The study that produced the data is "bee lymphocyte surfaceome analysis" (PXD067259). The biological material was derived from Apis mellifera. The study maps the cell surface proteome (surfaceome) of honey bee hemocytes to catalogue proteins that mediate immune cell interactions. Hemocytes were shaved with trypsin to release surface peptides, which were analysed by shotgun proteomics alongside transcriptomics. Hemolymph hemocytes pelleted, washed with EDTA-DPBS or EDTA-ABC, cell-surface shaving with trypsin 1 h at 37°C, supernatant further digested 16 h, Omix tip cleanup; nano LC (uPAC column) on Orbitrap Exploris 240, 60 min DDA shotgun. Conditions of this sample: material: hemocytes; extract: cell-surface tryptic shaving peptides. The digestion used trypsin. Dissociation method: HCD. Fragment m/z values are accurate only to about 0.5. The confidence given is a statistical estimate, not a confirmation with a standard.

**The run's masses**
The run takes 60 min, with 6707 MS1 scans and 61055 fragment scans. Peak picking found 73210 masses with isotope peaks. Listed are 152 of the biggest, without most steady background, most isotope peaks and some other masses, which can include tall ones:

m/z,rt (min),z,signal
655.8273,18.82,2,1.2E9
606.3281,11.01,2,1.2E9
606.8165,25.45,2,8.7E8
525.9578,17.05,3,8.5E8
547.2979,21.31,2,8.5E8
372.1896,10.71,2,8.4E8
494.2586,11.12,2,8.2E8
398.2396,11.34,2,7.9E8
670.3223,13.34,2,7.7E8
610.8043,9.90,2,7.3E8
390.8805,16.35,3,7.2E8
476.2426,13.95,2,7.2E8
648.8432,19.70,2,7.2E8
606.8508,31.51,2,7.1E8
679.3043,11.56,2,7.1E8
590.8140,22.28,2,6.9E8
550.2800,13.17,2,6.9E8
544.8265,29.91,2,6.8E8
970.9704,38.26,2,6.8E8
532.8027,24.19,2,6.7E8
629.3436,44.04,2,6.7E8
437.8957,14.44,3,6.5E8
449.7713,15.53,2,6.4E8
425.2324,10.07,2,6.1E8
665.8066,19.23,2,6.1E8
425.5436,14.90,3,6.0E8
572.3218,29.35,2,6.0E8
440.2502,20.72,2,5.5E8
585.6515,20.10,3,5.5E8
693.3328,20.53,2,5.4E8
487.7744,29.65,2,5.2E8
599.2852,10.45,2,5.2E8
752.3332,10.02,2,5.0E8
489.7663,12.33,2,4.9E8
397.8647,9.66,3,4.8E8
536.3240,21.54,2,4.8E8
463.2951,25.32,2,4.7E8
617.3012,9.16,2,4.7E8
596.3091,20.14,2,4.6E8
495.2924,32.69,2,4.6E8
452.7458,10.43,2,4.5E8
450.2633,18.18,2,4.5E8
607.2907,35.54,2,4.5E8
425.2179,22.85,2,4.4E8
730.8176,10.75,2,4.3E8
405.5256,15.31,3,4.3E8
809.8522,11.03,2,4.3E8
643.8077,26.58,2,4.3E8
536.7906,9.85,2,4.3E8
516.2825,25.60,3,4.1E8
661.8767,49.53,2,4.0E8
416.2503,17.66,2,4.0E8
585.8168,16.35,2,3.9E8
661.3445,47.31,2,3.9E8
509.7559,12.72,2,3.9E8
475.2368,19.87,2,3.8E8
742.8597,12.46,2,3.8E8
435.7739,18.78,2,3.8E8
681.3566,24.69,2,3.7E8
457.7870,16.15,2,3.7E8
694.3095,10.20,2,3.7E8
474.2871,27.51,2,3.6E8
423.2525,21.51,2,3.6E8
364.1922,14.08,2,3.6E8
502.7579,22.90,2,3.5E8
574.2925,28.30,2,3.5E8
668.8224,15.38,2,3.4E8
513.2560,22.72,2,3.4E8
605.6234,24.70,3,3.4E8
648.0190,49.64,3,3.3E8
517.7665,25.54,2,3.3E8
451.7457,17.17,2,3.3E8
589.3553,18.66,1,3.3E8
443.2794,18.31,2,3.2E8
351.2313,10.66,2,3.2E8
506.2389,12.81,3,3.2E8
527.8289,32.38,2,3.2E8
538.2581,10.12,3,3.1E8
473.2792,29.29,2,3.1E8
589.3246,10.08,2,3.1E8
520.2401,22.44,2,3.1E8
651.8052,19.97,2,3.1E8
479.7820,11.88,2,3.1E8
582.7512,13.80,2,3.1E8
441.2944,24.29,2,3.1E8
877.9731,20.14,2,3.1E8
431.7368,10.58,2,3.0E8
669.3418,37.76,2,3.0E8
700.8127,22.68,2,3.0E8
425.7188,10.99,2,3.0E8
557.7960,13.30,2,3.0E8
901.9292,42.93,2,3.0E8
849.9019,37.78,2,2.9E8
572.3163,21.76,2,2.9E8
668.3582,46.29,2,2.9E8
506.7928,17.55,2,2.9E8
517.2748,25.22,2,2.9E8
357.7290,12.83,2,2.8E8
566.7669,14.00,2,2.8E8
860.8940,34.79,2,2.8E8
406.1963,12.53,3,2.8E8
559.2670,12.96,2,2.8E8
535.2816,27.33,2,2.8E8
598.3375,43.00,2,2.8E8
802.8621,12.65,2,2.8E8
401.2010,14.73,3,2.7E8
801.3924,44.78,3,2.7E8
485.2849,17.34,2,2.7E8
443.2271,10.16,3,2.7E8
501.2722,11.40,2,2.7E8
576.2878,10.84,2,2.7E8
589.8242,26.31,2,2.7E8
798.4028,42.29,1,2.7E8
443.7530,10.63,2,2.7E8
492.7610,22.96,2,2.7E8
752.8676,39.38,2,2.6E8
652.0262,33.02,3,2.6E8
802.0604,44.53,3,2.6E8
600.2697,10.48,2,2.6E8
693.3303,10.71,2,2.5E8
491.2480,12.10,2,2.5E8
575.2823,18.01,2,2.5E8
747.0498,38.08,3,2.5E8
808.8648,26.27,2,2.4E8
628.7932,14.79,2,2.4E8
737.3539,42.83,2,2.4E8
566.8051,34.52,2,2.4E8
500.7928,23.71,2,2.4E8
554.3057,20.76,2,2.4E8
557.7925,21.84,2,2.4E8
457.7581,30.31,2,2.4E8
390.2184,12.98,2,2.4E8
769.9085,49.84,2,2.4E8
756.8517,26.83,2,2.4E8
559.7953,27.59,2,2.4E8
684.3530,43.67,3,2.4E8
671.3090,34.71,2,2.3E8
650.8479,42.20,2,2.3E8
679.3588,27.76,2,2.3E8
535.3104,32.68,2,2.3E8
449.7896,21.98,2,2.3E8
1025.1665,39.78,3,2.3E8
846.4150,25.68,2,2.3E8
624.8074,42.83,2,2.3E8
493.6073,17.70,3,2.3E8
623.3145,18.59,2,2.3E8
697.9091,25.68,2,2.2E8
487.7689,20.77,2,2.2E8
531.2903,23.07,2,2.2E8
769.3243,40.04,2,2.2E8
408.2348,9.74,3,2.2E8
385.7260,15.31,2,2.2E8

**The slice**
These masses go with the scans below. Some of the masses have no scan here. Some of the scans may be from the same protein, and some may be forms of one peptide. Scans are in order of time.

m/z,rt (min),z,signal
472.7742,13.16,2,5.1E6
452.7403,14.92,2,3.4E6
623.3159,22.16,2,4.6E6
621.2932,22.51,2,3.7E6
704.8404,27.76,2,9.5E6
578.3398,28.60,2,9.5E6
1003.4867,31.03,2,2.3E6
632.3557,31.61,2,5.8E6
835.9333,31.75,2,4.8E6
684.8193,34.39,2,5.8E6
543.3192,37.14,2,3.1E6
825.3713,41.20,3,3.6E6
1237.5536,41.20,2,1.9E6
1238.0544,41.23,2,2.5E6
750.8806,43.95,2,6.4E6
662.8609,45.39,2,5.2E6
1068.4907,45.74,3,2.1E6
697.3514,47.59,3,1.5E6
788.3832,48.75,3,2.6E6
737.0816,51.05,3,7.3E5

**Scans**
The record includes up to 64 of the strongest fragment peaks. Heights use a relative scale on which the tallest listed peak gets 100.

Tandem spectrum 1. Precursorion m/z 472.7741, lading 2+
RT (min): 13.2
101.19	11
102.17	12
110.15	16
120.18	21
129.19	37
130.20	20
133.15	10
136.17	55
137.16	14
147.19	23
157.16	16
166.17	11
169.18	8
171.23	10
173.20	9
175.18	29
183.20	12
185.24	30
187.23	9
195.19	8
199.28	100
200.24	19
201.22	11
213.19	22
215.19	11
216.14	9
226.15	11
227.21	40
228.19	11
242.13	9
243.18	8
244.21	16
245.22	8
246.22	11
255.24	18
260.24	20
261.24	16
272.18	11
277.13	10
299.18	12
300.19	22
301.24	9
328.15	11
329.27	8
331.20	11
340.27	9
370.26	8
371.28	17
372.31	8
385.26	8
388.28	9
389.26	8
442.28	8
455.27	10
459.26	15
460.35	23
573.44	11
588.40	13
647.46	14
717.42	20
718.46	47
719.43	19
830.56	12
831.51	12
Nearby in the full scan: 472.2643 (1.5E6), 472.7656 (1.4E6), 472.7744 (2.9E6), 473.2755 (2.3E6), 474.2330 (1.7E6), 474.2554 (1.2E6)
Peptide call: LLAGSDQLK
ID confidence: almost certain, 98%
Lower-ranked matches: none
Protein: Eukaryotic translation initiation factor 3 subunit D (409550, A0A7M7GRD1)
Identified fragments: y1-18 at 129.19, y1 at 147.19, a2 at 199.28, b2 at 227.21, y2 at 260.24, y3-18 at 370.26, y3-17 at 371.28, y3 at 388.28, b5 at 442.28, y6 at 647.46, y7 at 718.46, y7+i at 719.43, y8 at 831.51

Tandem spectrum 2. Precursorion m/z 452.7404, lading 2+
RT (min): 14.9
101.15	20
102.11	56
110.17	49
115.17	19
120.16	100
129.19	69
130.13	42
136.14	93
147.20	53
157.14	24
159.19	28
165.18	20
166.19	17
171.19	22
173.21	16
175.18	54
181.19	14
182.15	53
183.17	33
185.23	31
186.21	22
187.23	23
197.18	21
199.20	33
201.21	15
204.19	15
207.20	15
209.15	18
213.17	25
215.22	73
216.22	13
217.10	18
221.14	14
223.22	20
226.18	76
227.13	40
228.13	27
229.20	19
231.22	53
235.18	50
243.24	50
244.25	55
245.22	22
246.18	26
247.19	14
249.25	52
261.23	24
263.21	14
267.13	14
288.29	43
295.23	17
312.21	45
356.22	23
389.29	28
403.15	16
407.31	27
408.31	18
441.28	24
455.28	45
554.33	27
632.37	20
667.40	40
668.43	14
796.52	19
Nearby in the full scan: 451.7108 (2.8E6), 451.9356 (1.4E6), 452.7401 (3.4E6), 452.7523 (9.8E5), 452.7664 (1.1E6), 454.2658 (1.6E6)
Peptide call: no confident match

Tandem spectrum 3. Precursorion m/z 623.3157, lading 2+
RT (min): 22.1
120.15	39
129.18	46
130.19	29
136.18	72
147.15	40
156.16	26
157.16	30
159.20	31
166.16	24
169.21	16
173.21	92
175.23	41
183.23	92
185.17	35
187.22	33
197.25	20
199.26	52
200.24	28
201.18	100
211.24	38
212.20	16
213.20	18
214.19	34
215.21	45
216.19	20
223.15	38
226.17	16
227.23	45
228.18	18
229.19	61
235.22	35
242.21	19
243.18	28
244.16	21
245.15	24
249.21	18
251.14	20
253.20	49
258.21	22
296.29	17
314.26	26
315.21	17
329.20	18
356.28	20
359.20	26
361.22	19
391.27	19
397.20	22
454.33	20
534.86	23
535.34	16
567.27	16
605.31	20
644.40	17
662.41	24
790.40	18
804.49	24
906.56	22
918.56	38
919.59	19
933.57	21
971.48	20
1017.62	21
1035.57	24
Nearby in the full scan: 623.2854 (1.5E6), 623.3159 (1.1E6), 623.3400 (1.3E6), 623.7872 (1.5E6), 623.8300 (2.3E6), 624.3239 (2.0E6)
Peptide call: VEVGAQGMDALR
ID confidence: almost certain, 99%
Lower-ranked matches: none
Protein: General vesicular transport factor p115 (412506, A0A7M7R6B4)
Identified fragments: y1-18 at 157.16, y1 at 175.23, a2 at 201.18, b2-18 at 211.24, b2 at 229.19, y3 at 359.20, b6-17 at 567.27, y5 at 605.31, y6-18 at 644.40, y6 at 662.41, y7 at 790.40, y9 at 918.56, y9+i at 919.59, y10 at 1017.62

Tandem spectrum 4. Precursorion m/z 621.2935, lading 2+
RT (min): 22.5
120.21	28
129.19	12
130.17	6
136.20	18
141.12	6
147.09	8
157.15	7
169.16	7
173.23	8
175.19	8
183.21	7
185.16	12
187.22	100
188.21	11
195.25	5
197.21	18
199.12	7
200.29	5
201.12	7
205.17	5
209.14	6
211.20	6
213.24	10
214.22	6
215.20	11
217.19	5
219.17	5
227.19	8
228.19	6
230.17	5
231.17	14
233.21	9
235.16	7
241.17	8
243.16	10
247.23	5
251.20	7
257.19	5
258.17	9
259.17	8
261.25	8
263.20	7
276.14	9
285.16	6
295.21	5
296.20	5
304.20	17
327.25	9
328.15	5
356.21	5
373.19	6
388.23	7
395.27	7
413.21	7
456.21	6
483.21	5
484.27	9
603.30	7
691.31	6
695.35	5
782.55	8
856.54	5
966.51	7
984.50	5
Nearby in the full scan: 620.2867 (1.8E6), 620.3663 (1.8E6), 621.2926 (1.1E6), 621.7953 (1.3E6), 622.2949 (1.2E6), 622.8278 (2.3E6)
Peptide call: EEEIAHFQAPA
ID confidence: almost certain, 99%
Lower-ranked matches: none
Protein: Eukaryotic translation initiation factor 3 subunit D (409550, A0A7M7GRD1)
Identified fragments: F immonium at 120.21, y2-18 at 169.16, y2 at 187.22, a2 at 231.17, b2-18 at 241.17, y3 at 258.17, b3 at 388.23, b4-18 at 483.21, b6-18 at 691.31, b7 at 856.54, b8 at 984.50

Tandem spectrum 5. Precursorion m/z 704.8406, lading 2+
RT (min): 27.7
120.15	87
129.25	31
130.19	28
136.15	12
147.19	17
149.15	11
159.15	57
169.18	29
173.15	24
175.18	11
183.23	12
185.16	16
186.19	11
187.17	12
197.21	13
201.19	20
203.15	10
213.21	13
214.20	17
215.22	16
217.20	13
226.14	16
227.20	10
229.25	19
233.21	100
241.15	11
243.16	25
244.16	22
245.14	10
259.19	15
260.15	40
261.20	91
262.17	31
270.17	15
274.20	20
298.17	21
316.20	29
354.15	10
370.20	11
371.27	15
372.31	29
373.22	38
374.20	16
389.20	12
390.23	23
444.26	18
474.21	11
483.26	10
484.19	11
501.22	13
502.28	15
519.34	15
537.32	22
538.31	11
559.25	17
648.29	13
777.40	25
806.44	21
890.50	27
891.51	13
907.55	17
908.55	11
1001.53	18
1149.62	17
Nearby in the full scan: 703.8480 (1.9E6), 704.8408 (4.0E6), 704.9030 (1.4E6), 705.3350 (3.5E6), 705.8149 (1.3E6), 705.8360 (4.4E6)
Peptide call: ISDWTTPAFQDK
ID confidence: almost certain, 99%
Lower-ranked matches: none
Protein: Eukaryotic translation initiation factor 3 subunit D (409550, A0A7M7GRD1)
Identified fragments: F immonium at 120.15, y1-18 at 129.25, y1 at 147.19, W immonium at 159.15, a2 at 173.15, b2-18 at 183.23, b2 at 201.19, b3-18 at 298.17, b3 at 316.20, y3-17 at 373.22, y3 at 390.23, a4 at 474.21, b4-18 at 484.19, b4 at 502.28, y4-18 at 519.34, y4 at 537.32, y11^2 at 648.29, y7 at 806.44, y8-17 at 890.50, y8-17+i at 891.51, y8 at 907.55, y8+i at 908.55, b9-18 at 1001.53

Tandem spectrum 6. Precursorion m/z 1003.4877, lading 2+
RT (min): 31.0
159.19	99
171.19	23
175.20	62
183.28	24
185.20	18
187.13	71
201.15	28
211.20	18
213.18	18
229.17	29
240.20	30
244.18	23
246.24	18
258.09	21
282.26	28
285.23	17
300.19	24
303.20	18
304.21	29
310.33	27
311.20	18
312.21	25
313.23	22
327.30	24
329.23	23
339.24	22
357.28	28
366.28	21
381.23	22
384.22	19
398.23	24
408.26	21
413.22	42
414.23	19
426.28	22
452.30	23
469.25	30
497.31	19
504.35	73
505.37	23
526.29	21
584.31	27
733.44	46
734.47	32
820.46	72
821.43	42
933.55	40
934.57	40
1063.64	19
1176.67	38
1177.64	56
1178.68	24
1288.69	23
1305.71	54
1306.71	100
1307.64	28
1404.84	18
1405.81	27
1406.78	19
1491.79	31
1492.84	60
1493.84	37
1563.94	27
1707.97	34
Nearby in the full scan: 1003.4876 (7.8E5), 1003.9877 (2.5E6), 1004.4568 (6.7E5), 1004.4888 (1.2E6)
Peptide call: SVLGSASVENELSGGDTVER
ID confidence: almost certain, 99%
Lower-ranked matches: none
Protein: General vesicular transport factor p115 (412506, A0A7M7R6B4)
Identified fragments: a2 at 159.19, y1 at 175.20, b2 at 187.13, b3-18 at 282.26, b3 at 300.19, y2 at 304.21, a4 at 329.23, b4-18 at 339.24, b4 at 357.28, b5-18 at 426.28, b6-18 at 497.31, y4 at 504.35, y4+i at 505.37, b7-18 at 584.31, y7 at 733.44, y8 at 820.46, y8+i at 821.43, y9 at 933.55, y11 at 1176.67, y12-17 at 1288.69, y12 at 1305.71, y13 at 1404.84, y14 at 1491.79

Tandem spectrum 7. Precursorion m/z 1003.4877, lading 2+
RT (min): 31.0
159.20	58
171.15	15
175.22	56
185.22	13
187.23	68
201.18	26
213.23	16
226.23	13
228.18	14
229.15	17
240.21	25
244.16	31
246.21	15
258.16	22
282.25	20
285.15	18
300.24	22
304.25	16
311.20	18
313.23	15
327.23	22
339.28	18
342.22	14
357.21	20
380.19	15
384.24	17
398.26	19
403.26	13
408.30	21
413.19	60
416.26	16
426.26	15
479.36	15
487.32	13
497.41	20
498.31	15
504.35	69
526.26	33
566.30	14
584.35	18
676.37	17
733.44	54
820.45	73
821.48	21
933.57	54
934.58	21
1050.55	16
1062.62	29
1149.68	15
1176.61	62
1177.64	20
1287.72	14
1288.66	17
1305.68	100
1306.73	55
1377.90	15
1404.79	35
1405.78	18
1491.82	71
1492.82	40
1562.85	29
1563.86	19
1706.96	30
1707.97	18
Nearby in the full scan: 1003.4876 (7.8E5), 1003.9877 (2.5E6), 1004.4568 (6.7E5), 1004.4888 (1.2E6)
The same precursor as scan 6 and at about the same time. Shared peaks include scan 6's y4, y7, y8, y9, y11, y12, y13 and y14.
Peptide call: SVLGSASVENELSGGDTVER
ID confidence: almost certain, 99%
Lower-ranked matches: none
Protein: General vesicular transport factor p115 (412506, A0A7M7R6B4)
Identified fragments: a2 at 159.20, y1 at 175.22, b2 at 187.23, b3-18 at 282.25, b3 at 300.24, y2 at 304.25, b4-18 at 339.28, b4 at 357.21, y3 at 403.26, a5 at 416.26, b5-18 at 426.26, y4-17 or a6 at 487.32, b6-18 at 497.41, y4 at 504.35, b7-18 at 584.35, y6 at 676.37, y7 at 733.44, y8 at 820.45, y8+i at 821.48, y9 at 933.57, y9+i at 934.58, y10 at 1062.62, y11 at 1176.61, y11+i at 1177.64, y12-18 at 1287.72, y12-17 at 1288.66, y12 at 1305.68, y12+i at 1306.73, y13 at 1404.79, y13+i at 1405.78, y14 at 1491.82, y14+i at 1492.82, y15 at 1562.85, y15+i at 1563.86, y17 at 1706.96, y17+i at 1707.97

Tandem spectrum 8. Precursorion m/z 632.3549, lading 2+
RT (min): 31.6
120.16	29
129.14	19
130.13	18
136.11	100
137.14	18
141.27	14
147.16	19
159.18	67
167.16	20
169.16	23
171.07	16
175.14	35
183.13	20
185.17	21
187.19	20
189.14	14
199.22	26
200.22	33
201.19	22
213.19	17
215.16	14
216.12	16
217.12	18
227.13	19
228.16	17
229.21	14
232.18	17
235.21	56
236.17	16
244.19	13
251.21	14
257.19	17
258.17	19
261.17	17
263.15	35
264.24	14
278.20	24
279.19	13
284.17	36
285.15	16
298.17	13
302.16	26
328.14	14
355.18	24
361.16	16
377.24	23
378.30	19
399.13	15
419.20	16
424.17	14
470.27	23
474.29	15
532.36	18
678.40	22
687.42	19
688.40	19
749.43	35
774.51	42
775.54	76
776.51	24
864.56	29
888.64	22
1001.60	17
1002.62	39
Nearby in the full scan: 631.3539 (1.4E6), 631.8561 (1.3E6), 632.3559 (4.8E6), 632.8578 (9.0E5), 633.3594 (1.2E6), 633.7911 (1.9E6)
Peptide call: VYNISGVGSIVR
ID confidence: more likely than not, 75%
Lower-ranked matches: none of these, less likely, 25%
Protein: Actin-related protein 2/3 complex subunit 5 (724128, A0A7M7LQF8), if the peptide is right
Identified fragments: Y immonium at 136.11, y1 at 175.14, a2 at 235.21, y2-17 at 257.19, b2 at 263.15, b3 at 377.24, y4 at 474.29, y7 at 687.42, y8 at 774.51, y10 at 1001.60

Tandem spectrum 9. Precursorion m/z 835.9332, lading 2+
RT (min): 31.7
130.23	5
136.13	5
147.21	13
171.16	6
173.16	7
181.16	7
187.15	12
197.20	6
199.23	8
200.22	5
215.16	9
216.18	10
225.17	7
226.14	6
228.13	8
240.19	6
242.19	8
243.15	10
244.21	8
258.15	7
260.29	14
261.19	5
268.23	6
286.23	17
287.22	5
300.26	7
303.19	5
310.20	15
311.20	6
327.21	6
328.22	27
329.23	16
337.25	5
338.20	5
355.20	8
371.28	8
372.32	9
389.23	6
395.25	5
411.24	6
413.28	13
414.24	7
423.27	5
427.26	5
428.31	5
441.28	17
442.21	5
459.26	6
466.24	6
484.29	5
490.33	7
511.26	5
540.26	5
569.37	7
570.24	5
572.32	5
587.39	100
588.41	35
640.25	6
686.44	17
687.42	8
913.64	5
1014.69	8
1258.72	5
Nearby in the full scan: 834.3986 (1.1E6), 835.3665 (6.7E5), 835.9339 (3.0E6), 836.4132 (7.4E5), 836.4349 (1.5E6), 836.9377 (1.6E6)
Peptide call: DGLQNETNIVPTEIK
ID confidence: almost certain, 99%
Lower-ranked matches: none
Protein: hydroxymethylglutaryl-CoA lyase (LOC726494, A0A7M7LMI3)
Identified fragments: y1-17 at 130.23, y1 at 147.21, b2 at 173.16, y2-18 at 242.19, a3 at 258.15, y2 at 260.29, b3-18 at 268.23, b3 at 286.23, y3-18 at 371.28, y3-17 at 372.32, y3 at 389.23, b4 at 414.24, y4 at 490.33, b5-17 at 511.26, y5-18 at 569.37, y5 at 587.39, y5+i at 588.41, b6-17 at 640.25, y6 at 686.44, y6+i at 687.42, y8 at 913.64, y9 at 1014.69

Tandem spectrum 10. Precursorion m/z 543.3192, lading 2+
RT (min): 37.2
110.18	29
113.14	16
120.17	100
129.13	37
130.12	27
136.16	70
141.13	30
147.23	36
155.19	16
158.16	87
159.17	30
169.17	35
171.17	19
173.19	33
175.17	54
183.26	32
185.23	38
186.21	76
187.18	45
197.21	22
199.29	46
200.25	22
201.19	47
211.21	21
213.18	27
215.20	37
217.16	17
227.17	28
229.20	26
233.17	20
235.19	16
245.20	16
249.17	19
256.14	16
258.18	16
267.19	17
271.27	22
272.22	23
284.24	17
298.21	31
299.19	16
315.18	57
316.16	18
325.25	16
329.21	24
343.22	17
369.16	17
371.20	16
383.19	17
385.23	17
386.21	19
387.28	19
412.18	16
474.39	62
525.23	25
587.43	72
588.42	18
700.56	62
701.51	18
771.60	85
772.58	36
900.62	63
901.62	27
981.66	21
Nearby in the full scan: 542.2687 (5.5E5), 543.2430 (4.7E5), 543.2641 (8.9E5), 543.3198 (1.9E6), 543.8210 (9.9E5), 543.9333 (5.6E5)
Peptide call: NAEALISVLR
ID confidence: almost certain, 99%
Lower-ranked matches: none
Protein: Actin-related protein 2/3 complex subunit 5 (724128, A0A7M7LQF8)
Identified fragments: a2 at 158.16, b2-17 at 169.17, y1 at 175.17, b2 at 186.21, y2-17 at 271.27, b3-17 at 298.21, b3 at 315.18, b4-17 at 369.16, b4 at 386.21, y4 at 474.39, y5 at 587.43, y5+i at 588.42, y6 at 700.56, y6+i at 701.51, y7 at 771.60, y7+i at 772.58, y8 at 900.62, y8+i at 901.62

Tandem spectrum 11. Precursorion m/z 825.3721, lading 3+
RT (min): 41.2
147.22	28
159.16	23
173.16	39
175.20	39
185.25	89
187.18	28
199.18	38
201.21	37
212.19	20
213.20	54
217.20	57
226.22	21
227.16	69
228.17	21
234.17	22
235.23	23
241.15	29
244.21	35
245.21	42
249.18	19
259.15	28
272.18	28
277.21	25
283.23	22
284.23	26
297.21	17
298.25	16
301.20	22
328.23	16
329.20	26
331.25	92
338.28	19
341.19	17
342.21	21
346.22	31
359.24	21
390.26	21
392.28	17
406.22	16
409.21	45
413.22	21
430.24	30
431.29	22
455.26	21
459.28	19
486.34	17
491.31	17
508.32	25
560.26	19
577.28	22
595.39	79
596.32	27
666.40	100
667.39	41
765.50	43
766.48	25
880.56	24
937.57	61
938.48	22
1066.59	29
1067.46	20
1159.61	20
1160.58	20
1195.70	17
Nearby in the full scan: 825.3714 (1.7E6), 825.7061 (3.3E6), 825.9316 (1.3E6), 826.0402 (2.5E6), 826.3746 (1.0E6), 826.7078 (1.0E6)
Peptide call: FEEGNPFISEEEEGDVASVAYR
ID confidence: almost certain, 99%
Lower-ranked matches: none
Protein: Eukaryotic translation initiation factor 3 subunit D (409550, A0A7M7GRD1)
Identified fragments: y1 at 175.20, a2 at 249.18, b2-18 at 259.15, b2 at 277.21, y2 at 338.28, y3-17 at 392.28, b3 at 406.22, y3 at 409.21, y4-17 at 491.31, y4 at 508.32, b5-17 at 560.26, b5 at 577.28, y5 at 595.39, y5+i at 596.32, y6 at 666.40, y6+i at 667.39, y7 at 765.50, y7+i at 766.48, y8 at 880.56, y9 at 937.57, y9+i at 938.48, y10 at 1066.59, y10+i at 1067.46, y11 at 1195.70

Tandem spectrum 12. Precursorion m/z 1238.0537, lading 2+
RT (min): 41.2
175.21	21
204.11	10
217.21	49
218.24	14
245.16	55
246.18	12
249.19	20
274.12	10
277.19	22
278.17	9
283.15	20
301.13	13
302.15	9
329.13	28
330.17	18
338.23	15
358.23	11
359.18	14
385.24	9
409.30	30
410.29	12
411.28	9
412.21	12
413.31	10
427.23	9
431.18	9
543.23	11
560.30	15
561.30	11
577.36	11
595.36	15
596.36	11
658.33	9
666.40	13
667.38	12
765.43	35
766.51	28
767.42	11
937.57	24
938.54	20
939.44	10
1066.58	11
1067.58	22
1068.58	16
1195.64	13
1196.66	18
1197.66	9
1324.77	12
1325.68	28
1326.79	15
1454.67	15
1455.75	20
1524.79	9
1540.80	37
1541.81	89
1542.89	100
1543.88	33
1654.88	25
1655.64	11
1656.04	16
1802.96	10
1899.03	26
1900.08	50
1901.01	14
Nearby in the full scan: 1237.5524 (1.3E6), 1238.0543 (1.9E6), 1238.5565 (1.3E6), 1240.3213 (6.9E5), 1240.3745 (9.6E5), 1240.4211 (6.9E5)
Peptide call: FEEGNPFISEEEEGDVASVAYR via the M+1 peak
ID confidence: almost certain, 99%
Lower-ranked matches: none
Protein: Eukaryotic translation initiation factor 3 subunit D (409550, A0A7M7GRD1)
Identified fragments: y1 at 175.21, a2 at 249.19, b2 at 277.19, y2 at 338.23, y3 at 409.30, b5-17 at 560.30, b5 or y5-18 at 577.36, y5 at 595.36, y6 at 666.40, y7 at 765.43, y9 at 937.57, y10 at 1066.58, y11 at 1195.64, y12 at 1324.77, y14 at 1540.80

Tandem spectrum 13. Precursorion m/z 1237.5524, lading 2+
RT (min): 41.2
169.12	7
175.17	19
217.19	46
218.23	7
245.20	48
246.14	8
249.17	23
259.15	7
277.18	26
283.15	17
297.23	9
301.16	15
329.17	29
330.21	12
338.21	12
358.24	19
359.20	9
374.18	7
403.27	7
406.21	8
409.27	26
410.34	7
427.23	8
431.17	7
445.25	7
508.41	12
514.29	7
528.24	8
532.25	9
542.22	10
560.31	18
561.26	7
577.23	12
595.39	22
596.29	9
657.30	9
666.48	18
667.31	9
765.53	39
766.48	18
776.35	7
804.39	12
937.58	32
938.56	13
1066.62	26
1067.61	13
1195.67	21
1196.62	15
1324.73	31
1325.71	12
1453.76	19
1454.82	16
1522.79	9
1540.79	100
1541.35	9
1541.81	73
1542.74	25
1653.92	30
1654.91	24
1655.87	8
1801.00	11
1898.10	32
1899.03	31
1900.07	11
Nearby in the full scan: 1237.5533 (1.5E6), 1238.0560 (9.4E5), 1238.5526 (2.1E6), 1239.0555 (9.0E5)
Same neutral mass as scan 11, at another charge and at about the same time. Shared peaks include scan 11's y3, y4, y5, y6, y7, y9, y10 and y11.
Peptide call: FEEGNPFISEEEEGDVASVAYR
ID confidence: almost certain, 99%
Lower-ranked matches: none
Protein: Eukaryotic translation initiation factor 3 subunit D (409550, A0A7M7GRD1)
Identified fragments: y1 at 175.17, a2 at 249.17, b2-18 at 259.15, b2 at 277.18, y2 at 338.21, b3 at 406.21, y3 at 409.27, y3+i at 410.34, b4-18 at 445.25, y4 at 508.41, b5-17 at 560.31, b5-17+i at 561.26, b5 at 577.23, y5 at 595.39, y5+i at 596.29, b6-17 at 657.30, y6 at 666.48, y6+i at 667.31, y7 at 765.53, y7+i at 766.48, b7-17 at 804.39, y9 at 937.58, y9+i at 938.56, y10 at 1066.62, y10+i at 1067.61, y11 at 1195.67, y11+i at 1196.62, y12 at 1324.73, y12+i at 1325.71, y13 at 1453.76, y13+i at 1454.82, y14-18 at 1522.79, y14 at 1540.79, y15 at 1653.92, y15+i at 1654.91, y16 at 1801.00, y17 at 1898.10, y17+i at 1899.03

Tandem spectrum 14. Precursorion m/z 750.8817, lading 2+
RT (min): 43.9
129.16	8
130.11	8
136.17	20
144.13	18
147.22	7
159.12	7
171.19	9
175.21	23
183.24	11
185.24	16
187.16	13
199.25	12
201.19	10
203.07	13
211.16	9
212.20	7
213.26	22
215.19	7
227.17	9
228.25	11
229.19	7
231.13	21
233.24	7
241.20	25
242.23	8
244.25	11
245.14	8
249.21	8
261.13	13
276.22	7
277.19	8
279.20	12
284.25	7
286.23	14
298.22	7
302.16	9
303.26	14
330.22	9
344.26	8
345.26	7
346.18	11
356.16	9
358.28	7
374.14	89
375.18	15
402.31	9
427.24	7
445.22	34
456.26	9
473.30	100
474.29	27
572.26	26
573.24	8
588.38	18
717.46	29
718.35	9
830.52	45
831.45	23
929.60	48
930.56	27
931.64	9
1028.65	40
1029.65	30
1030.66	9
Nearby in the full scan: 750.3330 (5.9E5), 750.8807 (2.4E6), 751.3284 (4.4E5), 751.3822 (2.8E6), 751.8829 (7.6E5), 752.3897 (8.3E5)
Peptide call: [+42.0106]-TDDVVVLEDAVQR
ID confidence: almost certain, 99%
Lower-ranked matches: none
Protein: Eukaryotic translation initiation factor 3 subunit D (409550, A0A7M7GRD1)
Identified fragments: b1 at 144.13, y1 at 175.21, a2 at 231.13, b2-18 at 241.20, y2-17 at 286.23, y2 at 303.26, a3 at 346.18, b3-18 at 356.16, b3 at 374.14, b3+i at 375.18, y3 at 402.31, a4 at 445.22, b4 or y4 at 473.30, b5 at 572.26, b5+i at 573.24, y5 at 588.38, y6 at 717.46, y6+i at 718.35, y7 at 830.52, y7+i at 831.45, y8 at 929.60, y8+i at 930.56, y9 at 1028.65, y9+i at 1029.65

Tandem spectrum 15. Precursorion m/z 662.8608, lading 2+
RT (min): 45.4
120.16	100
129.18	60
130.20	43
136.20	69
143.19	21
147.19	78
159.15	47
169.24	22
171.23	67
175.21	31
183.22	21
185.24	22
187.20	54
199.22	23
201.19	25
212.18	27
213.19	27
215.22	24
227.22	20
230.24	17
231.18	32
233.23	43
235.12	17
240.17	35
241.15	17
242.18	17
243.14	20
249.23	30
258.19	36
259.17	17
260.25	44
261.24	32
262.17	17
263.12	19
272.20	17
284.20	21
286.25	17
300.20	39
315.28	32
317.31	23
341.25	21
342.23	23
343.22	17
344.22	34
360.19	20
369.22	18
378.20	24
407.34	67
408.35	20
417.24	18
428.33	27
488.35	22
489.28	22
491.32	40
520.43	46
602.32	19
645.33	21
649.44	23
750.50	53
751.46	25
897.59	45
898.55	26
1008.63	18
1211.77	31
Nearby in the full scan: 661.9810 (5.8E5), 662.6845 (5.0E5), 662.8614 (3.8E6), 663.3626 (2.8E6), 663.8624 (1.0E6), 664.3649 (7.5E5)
Peptide call: IGEQFTEIFIK
ID confidence: almost certain, 99%
Lower-ranked matches: none
Protein: General vesicular transport factor p115 (412506, A0A7M7R6B4)
Identified fragments: F immonium at 120.16, y1-18 at 129.18, a2 at 143.19, y1 at 147.19, b2 at 171.23, y2-17 at 243.14, y2 at 260.25, a3 at 272.20, b3 at 300.20, y3 at 407.34, y3+i at 408.35, b4 at 428.33, y4 at 520.43, y5 at 649.44, y6 at 750.50, y6+i at 751.46, y7 at 897.59, y7+i at 898.55, y8-17 at 1008.63, y10 at 1211.77

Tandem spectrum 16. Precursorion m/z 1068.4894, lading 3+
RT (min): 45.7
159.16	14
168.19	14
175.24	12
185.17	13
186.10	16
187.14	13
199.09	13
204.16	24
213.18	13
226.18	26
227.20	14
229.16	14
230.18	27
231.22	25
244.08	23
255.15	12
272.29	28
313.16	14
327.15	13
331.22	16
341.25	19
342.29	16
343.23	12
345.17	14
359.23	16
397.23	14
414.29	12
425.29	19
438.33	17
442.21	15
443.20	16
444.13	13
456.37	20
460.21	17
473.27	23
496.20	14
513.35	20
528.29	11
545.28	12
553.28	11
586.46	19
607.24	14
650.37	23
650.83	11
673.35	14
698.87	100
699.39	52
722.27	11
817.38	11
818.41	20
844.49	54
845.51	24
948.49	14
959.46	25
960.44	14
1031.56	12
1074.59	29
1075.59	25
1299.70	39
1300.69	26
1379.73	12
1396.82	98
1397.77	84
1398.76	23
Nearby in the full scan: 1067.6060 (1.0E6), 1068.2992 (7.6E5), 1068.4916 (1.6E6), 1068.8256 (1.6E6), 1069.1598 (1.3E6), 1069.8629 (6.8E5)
Peptide call: DNTEFDLLTVNETSVEPPQDDGNSLNSPR
ID confidence: almost certain, 99%
Lower-ranked matches: none
Protein: Eukaryotic translation initiation factor 3 subunit D (409550, A0A7M7GRD1)
Identified fragments: y1 at 175.24, b2-17 at 213.18, b2 at 230.18, y2 at 272.29, b3-18 at 313.16, b3 at 331.22, y3-18 at 341.25, y3 at 359.23, b4-18 at 442.21, b4-17 at 443.20, b4 at 460.21, y4 at 473.27, y5 at 586.46, b5 at 607.24, y12^2 at 650.37, y6 at 673.35, y13^2 at 698.87, b6 at 722.27, b7-18 at 817.38, b7-17 at 818.41, y8 at 844.49, y8+i at 845.51, b8 at 948.49, y9 at 959.46, y9+i at 960.44, b9-18 at 1031.56, y10 at 1074.59, y12 at 1299.70, y12+i at 1300.69, y13-17 at 1379.73, y13 at 1396.82, y13+i at 1397.77

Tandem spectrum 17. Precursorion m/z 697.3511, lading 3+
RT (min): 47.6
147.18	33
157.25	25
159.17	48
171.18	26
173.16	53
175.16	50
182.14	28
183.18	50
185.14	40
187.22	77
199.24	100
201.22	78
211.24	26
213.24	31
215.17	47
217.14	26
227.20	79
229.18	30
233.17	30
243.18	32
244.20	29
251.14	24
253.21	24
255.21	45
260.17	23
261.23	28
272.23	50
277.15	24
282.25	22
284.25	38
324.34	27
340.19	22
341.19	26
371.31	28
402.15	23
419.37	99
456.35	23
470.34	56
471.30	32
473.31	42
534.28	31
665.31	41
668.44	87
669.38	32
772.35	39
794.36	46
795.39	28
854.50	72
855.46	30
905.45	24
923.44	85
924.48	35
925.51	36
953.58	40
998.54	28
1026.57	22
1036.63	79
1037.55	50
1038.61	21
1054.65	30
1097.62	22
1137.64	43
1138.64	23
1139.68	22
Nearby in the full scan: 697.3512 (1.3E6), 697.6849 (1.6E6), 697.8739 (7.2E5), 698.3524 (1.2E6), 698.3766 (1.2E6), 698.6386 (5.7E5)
Peptide call: VTVRPDWVTIEEMDFPR
ID confidence: almost certain, 99%
Lower-ranked matches: none
Protein: Eukaryotic translation initiation factor 3 subunit D (409550, A0A7M7GRD1)
Identified fragments: y1-18 at 157.25, W immonium at 159.17, a2 at 173.16, y1 at 175.16, b2-18 at 183.18, b2 at 201.22, y2 at 272.23, b5^2 at 277.15, b3-18 at 282.25, y3 at 419.37, b4 at 456.35, y4 at 534.28, y5 at 665.31, b6 at 668.44, b6+i at 669.38, y6 at 794.36, y6+i at 795.39, b7 at 854.50, b7+i at 855.46, y7-18 at 905.45, y7 at 923.44, y7+i at 924.48, b8 at 953.58, y8 at 1036.63, y8+i at 1037.55, b9 at 1054.65, y9 at 1137.64, y9+i at 1138.64

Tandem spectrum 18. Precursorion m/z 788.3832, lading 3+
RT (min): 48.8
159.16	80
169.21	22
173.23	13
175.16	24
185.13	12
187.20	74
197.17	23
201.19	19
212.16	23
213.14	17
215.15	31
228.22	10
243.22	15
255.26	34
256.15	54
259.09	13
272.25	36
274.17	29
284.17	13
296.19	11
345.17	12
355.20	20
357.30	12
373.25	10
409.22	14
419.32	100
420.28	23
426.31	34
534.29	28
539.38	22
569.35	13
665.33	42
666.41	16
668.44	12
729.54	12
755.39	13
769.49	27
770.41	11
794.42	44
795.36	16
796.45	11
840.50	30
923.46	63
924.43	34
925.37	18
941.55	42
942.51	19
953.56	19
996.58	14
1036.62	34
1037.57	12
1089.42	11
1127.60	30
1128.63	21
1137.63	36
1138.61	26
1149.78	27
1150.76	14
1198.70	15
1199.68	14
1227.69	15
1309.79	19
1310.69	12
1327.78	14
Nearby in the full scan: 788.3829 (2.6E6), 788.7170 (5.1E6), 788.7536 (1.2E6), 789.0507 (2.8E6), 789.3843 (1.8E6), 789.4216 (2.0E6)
Compared with scan 17, this peptide measures about 273.10 Da heavier. Recurring here: scan 17's y2, y3, y4, y5, y6, y7, y8 and y9. Moved by the same mass: scan 17's b4 to 729.54 (b7 here), b6 to 941.55 (b9 here), b7 to 1127.60 (b10 here), b9 to 1327.78 (b12 here).
Peptide call: DASVTVRPDWVTIEEMDFPR
ID confidence: almost certain, 99%
Lower-ranked matches: none
Protein: Eukaryotic translation initiation factor 3 subunit D (409550, A0A7M7GRD1)
Identified fragments: W immonium at 159.16, b2-18 at 169.21, y1 at 175.16, b2 at 187.20, y2-17 at 255.26, b3-18 at 256.15, y2 at 272.25, b3 at 274.17, b4-18 at 355.20, b4 at 373.25, y3 at 419.32, y3+i at 420.28, y4 at 534.29, y9^2 at 569.35, y5 at 665.33, y5+i at 666.41, b7 at 729.54, y12^2 at 769.49, y6 at 794.42, y6+i at 795.36, y7 at 923.46, y7+i at 924.43, b9 at 941.55, b9+i at 942.51, y8 at 1036.62, y8+i at 1037.57, y18^2 at 1089.42, b10 at 1127.60, b10+i at 1128.63, y9 at 1137.63, y9+i at 1138.61, b12 at 1327.78

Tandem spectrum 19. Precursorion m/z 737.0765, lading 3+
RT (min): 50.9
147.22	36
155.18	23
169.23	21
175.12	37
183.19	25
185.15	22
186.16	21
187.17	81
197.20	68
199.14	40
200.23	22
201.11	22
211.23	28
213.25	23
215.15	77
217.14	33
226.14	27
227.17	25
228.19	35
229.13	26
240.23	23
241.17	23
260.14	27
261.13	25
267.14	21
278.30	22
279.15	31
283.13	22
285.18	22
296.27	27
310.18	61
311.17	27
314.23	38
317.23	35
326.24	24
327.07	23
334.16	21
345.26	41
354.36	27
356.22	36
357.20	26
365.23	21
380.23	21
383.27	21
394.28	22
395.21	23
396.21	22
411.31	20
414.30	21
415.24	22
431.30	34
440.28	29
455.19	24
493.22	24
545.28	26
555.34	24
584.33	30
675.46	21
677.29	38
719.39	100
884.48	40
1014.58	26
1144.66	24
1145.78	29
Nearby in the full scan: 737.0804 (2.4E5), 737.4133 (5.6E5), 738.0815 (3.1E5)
Peptide call: no confident match

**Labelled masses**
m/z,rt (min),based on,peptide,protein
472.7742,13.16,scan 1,LLAGSDQLK,Eukaryotic translation initiation factor 3 subunit D (A0A7M7GRD1)
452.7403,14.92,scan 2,not assigned,-
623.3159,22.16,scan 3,VEVGAQGMDALR,General vesicular transport factor p115 (A0A7M7R6B4)
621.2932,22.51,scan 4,EEEIAHFQAPA,Eukaryotic translation initiation factor 3 subunit D (A0A7M7GRD1)
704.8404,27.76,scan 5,ISDWTTPAFQDK,Eukaryotic translation initiation factor 3 subunit D (A0A7M7GRD1)
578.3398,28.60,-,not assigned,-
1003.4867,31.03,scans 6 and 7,SVLGSASVENELSGGDTVER,General vesicular transport factor p115 (A0A7M7R6B4)
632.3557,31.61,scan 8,VYNISGVGSIVR (uncertain),"Actin-related protein 2/3 complex subunit 5 (A0A7M7LQF8), if the peptide is right"
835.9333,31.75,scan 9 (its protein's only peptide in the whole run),DGLQNETNIVPTEIK,hydroxymethylglutaryl-CoA lyase (A0A7M7LMI3) (rests on one peptide)
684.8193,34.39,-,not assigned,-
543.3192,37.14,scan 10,NAEALISVLR,Actin-related protein 2/3 complex subunit 5 (A0A7M7LQF8)
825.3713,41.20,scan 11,FEEGNPFISEEEEGDVASVAYR,Eukaryotic translation initiation factor 3 subunit D (A0A7M7GRD1)
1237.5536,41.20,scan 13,FEEGNPFISEEEEGDVASVAYR,Eukaryotic translation initiation factor 3 subunit D (A0A7M7GRD1)
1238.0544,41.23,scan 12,FEEGNPFISEEEEGDVASVAYR via the M+1 peak,Eukaryotic translation initiation factor 3 subunit D (A0A7M7GRD1)
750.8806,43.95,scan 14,[+42.0106]-TDDVVVLEDAVQR,Eukaryotic translation initiation factor 3 subunit D (A0A7M7GRD1)
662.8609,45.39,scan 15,IGEQFTEIFIK,General vesicular transport factor p115 (A0A7M7R6B4)
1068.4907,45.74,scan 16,DNTEFDLLTVNETSVEPPQDDGNSLNSPR,Eukaryotic translation initiation factor 3 subunit D (A0A7M7GRD1)
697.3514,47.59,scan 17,VTVRPDWVTIEEMDFPR,Eukaryotic translation initiation factor 3 subunit D (A0A7M7GRD1)
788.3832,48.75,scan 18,DASVTVRPDWVTIEEMDFPR,Eukaryotic translation initiation factor 3 subunit D (A0A7M7GRD1)
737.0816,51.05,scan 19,not assigned,-

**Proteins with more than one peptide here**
- Scans 1, 4, 5, 11, 12, 13, 14, 16, 17 and 18: 8 peptides of Eukaryotic translation initiation factor 3 subunit D (409550, A0A7M7GRD1). These scans cover residues 2-25, 59-70, 175-194, 298-326, 353-374 and 455-463 of its 562 residues.
- Scans 3, 6, 7 and 15: 3 peptides of General vesicular transport factor p115 (412506, A0A7M7R6B4). These scans cover residues 10-29, 59-70 and 112-122 of its 838 residues.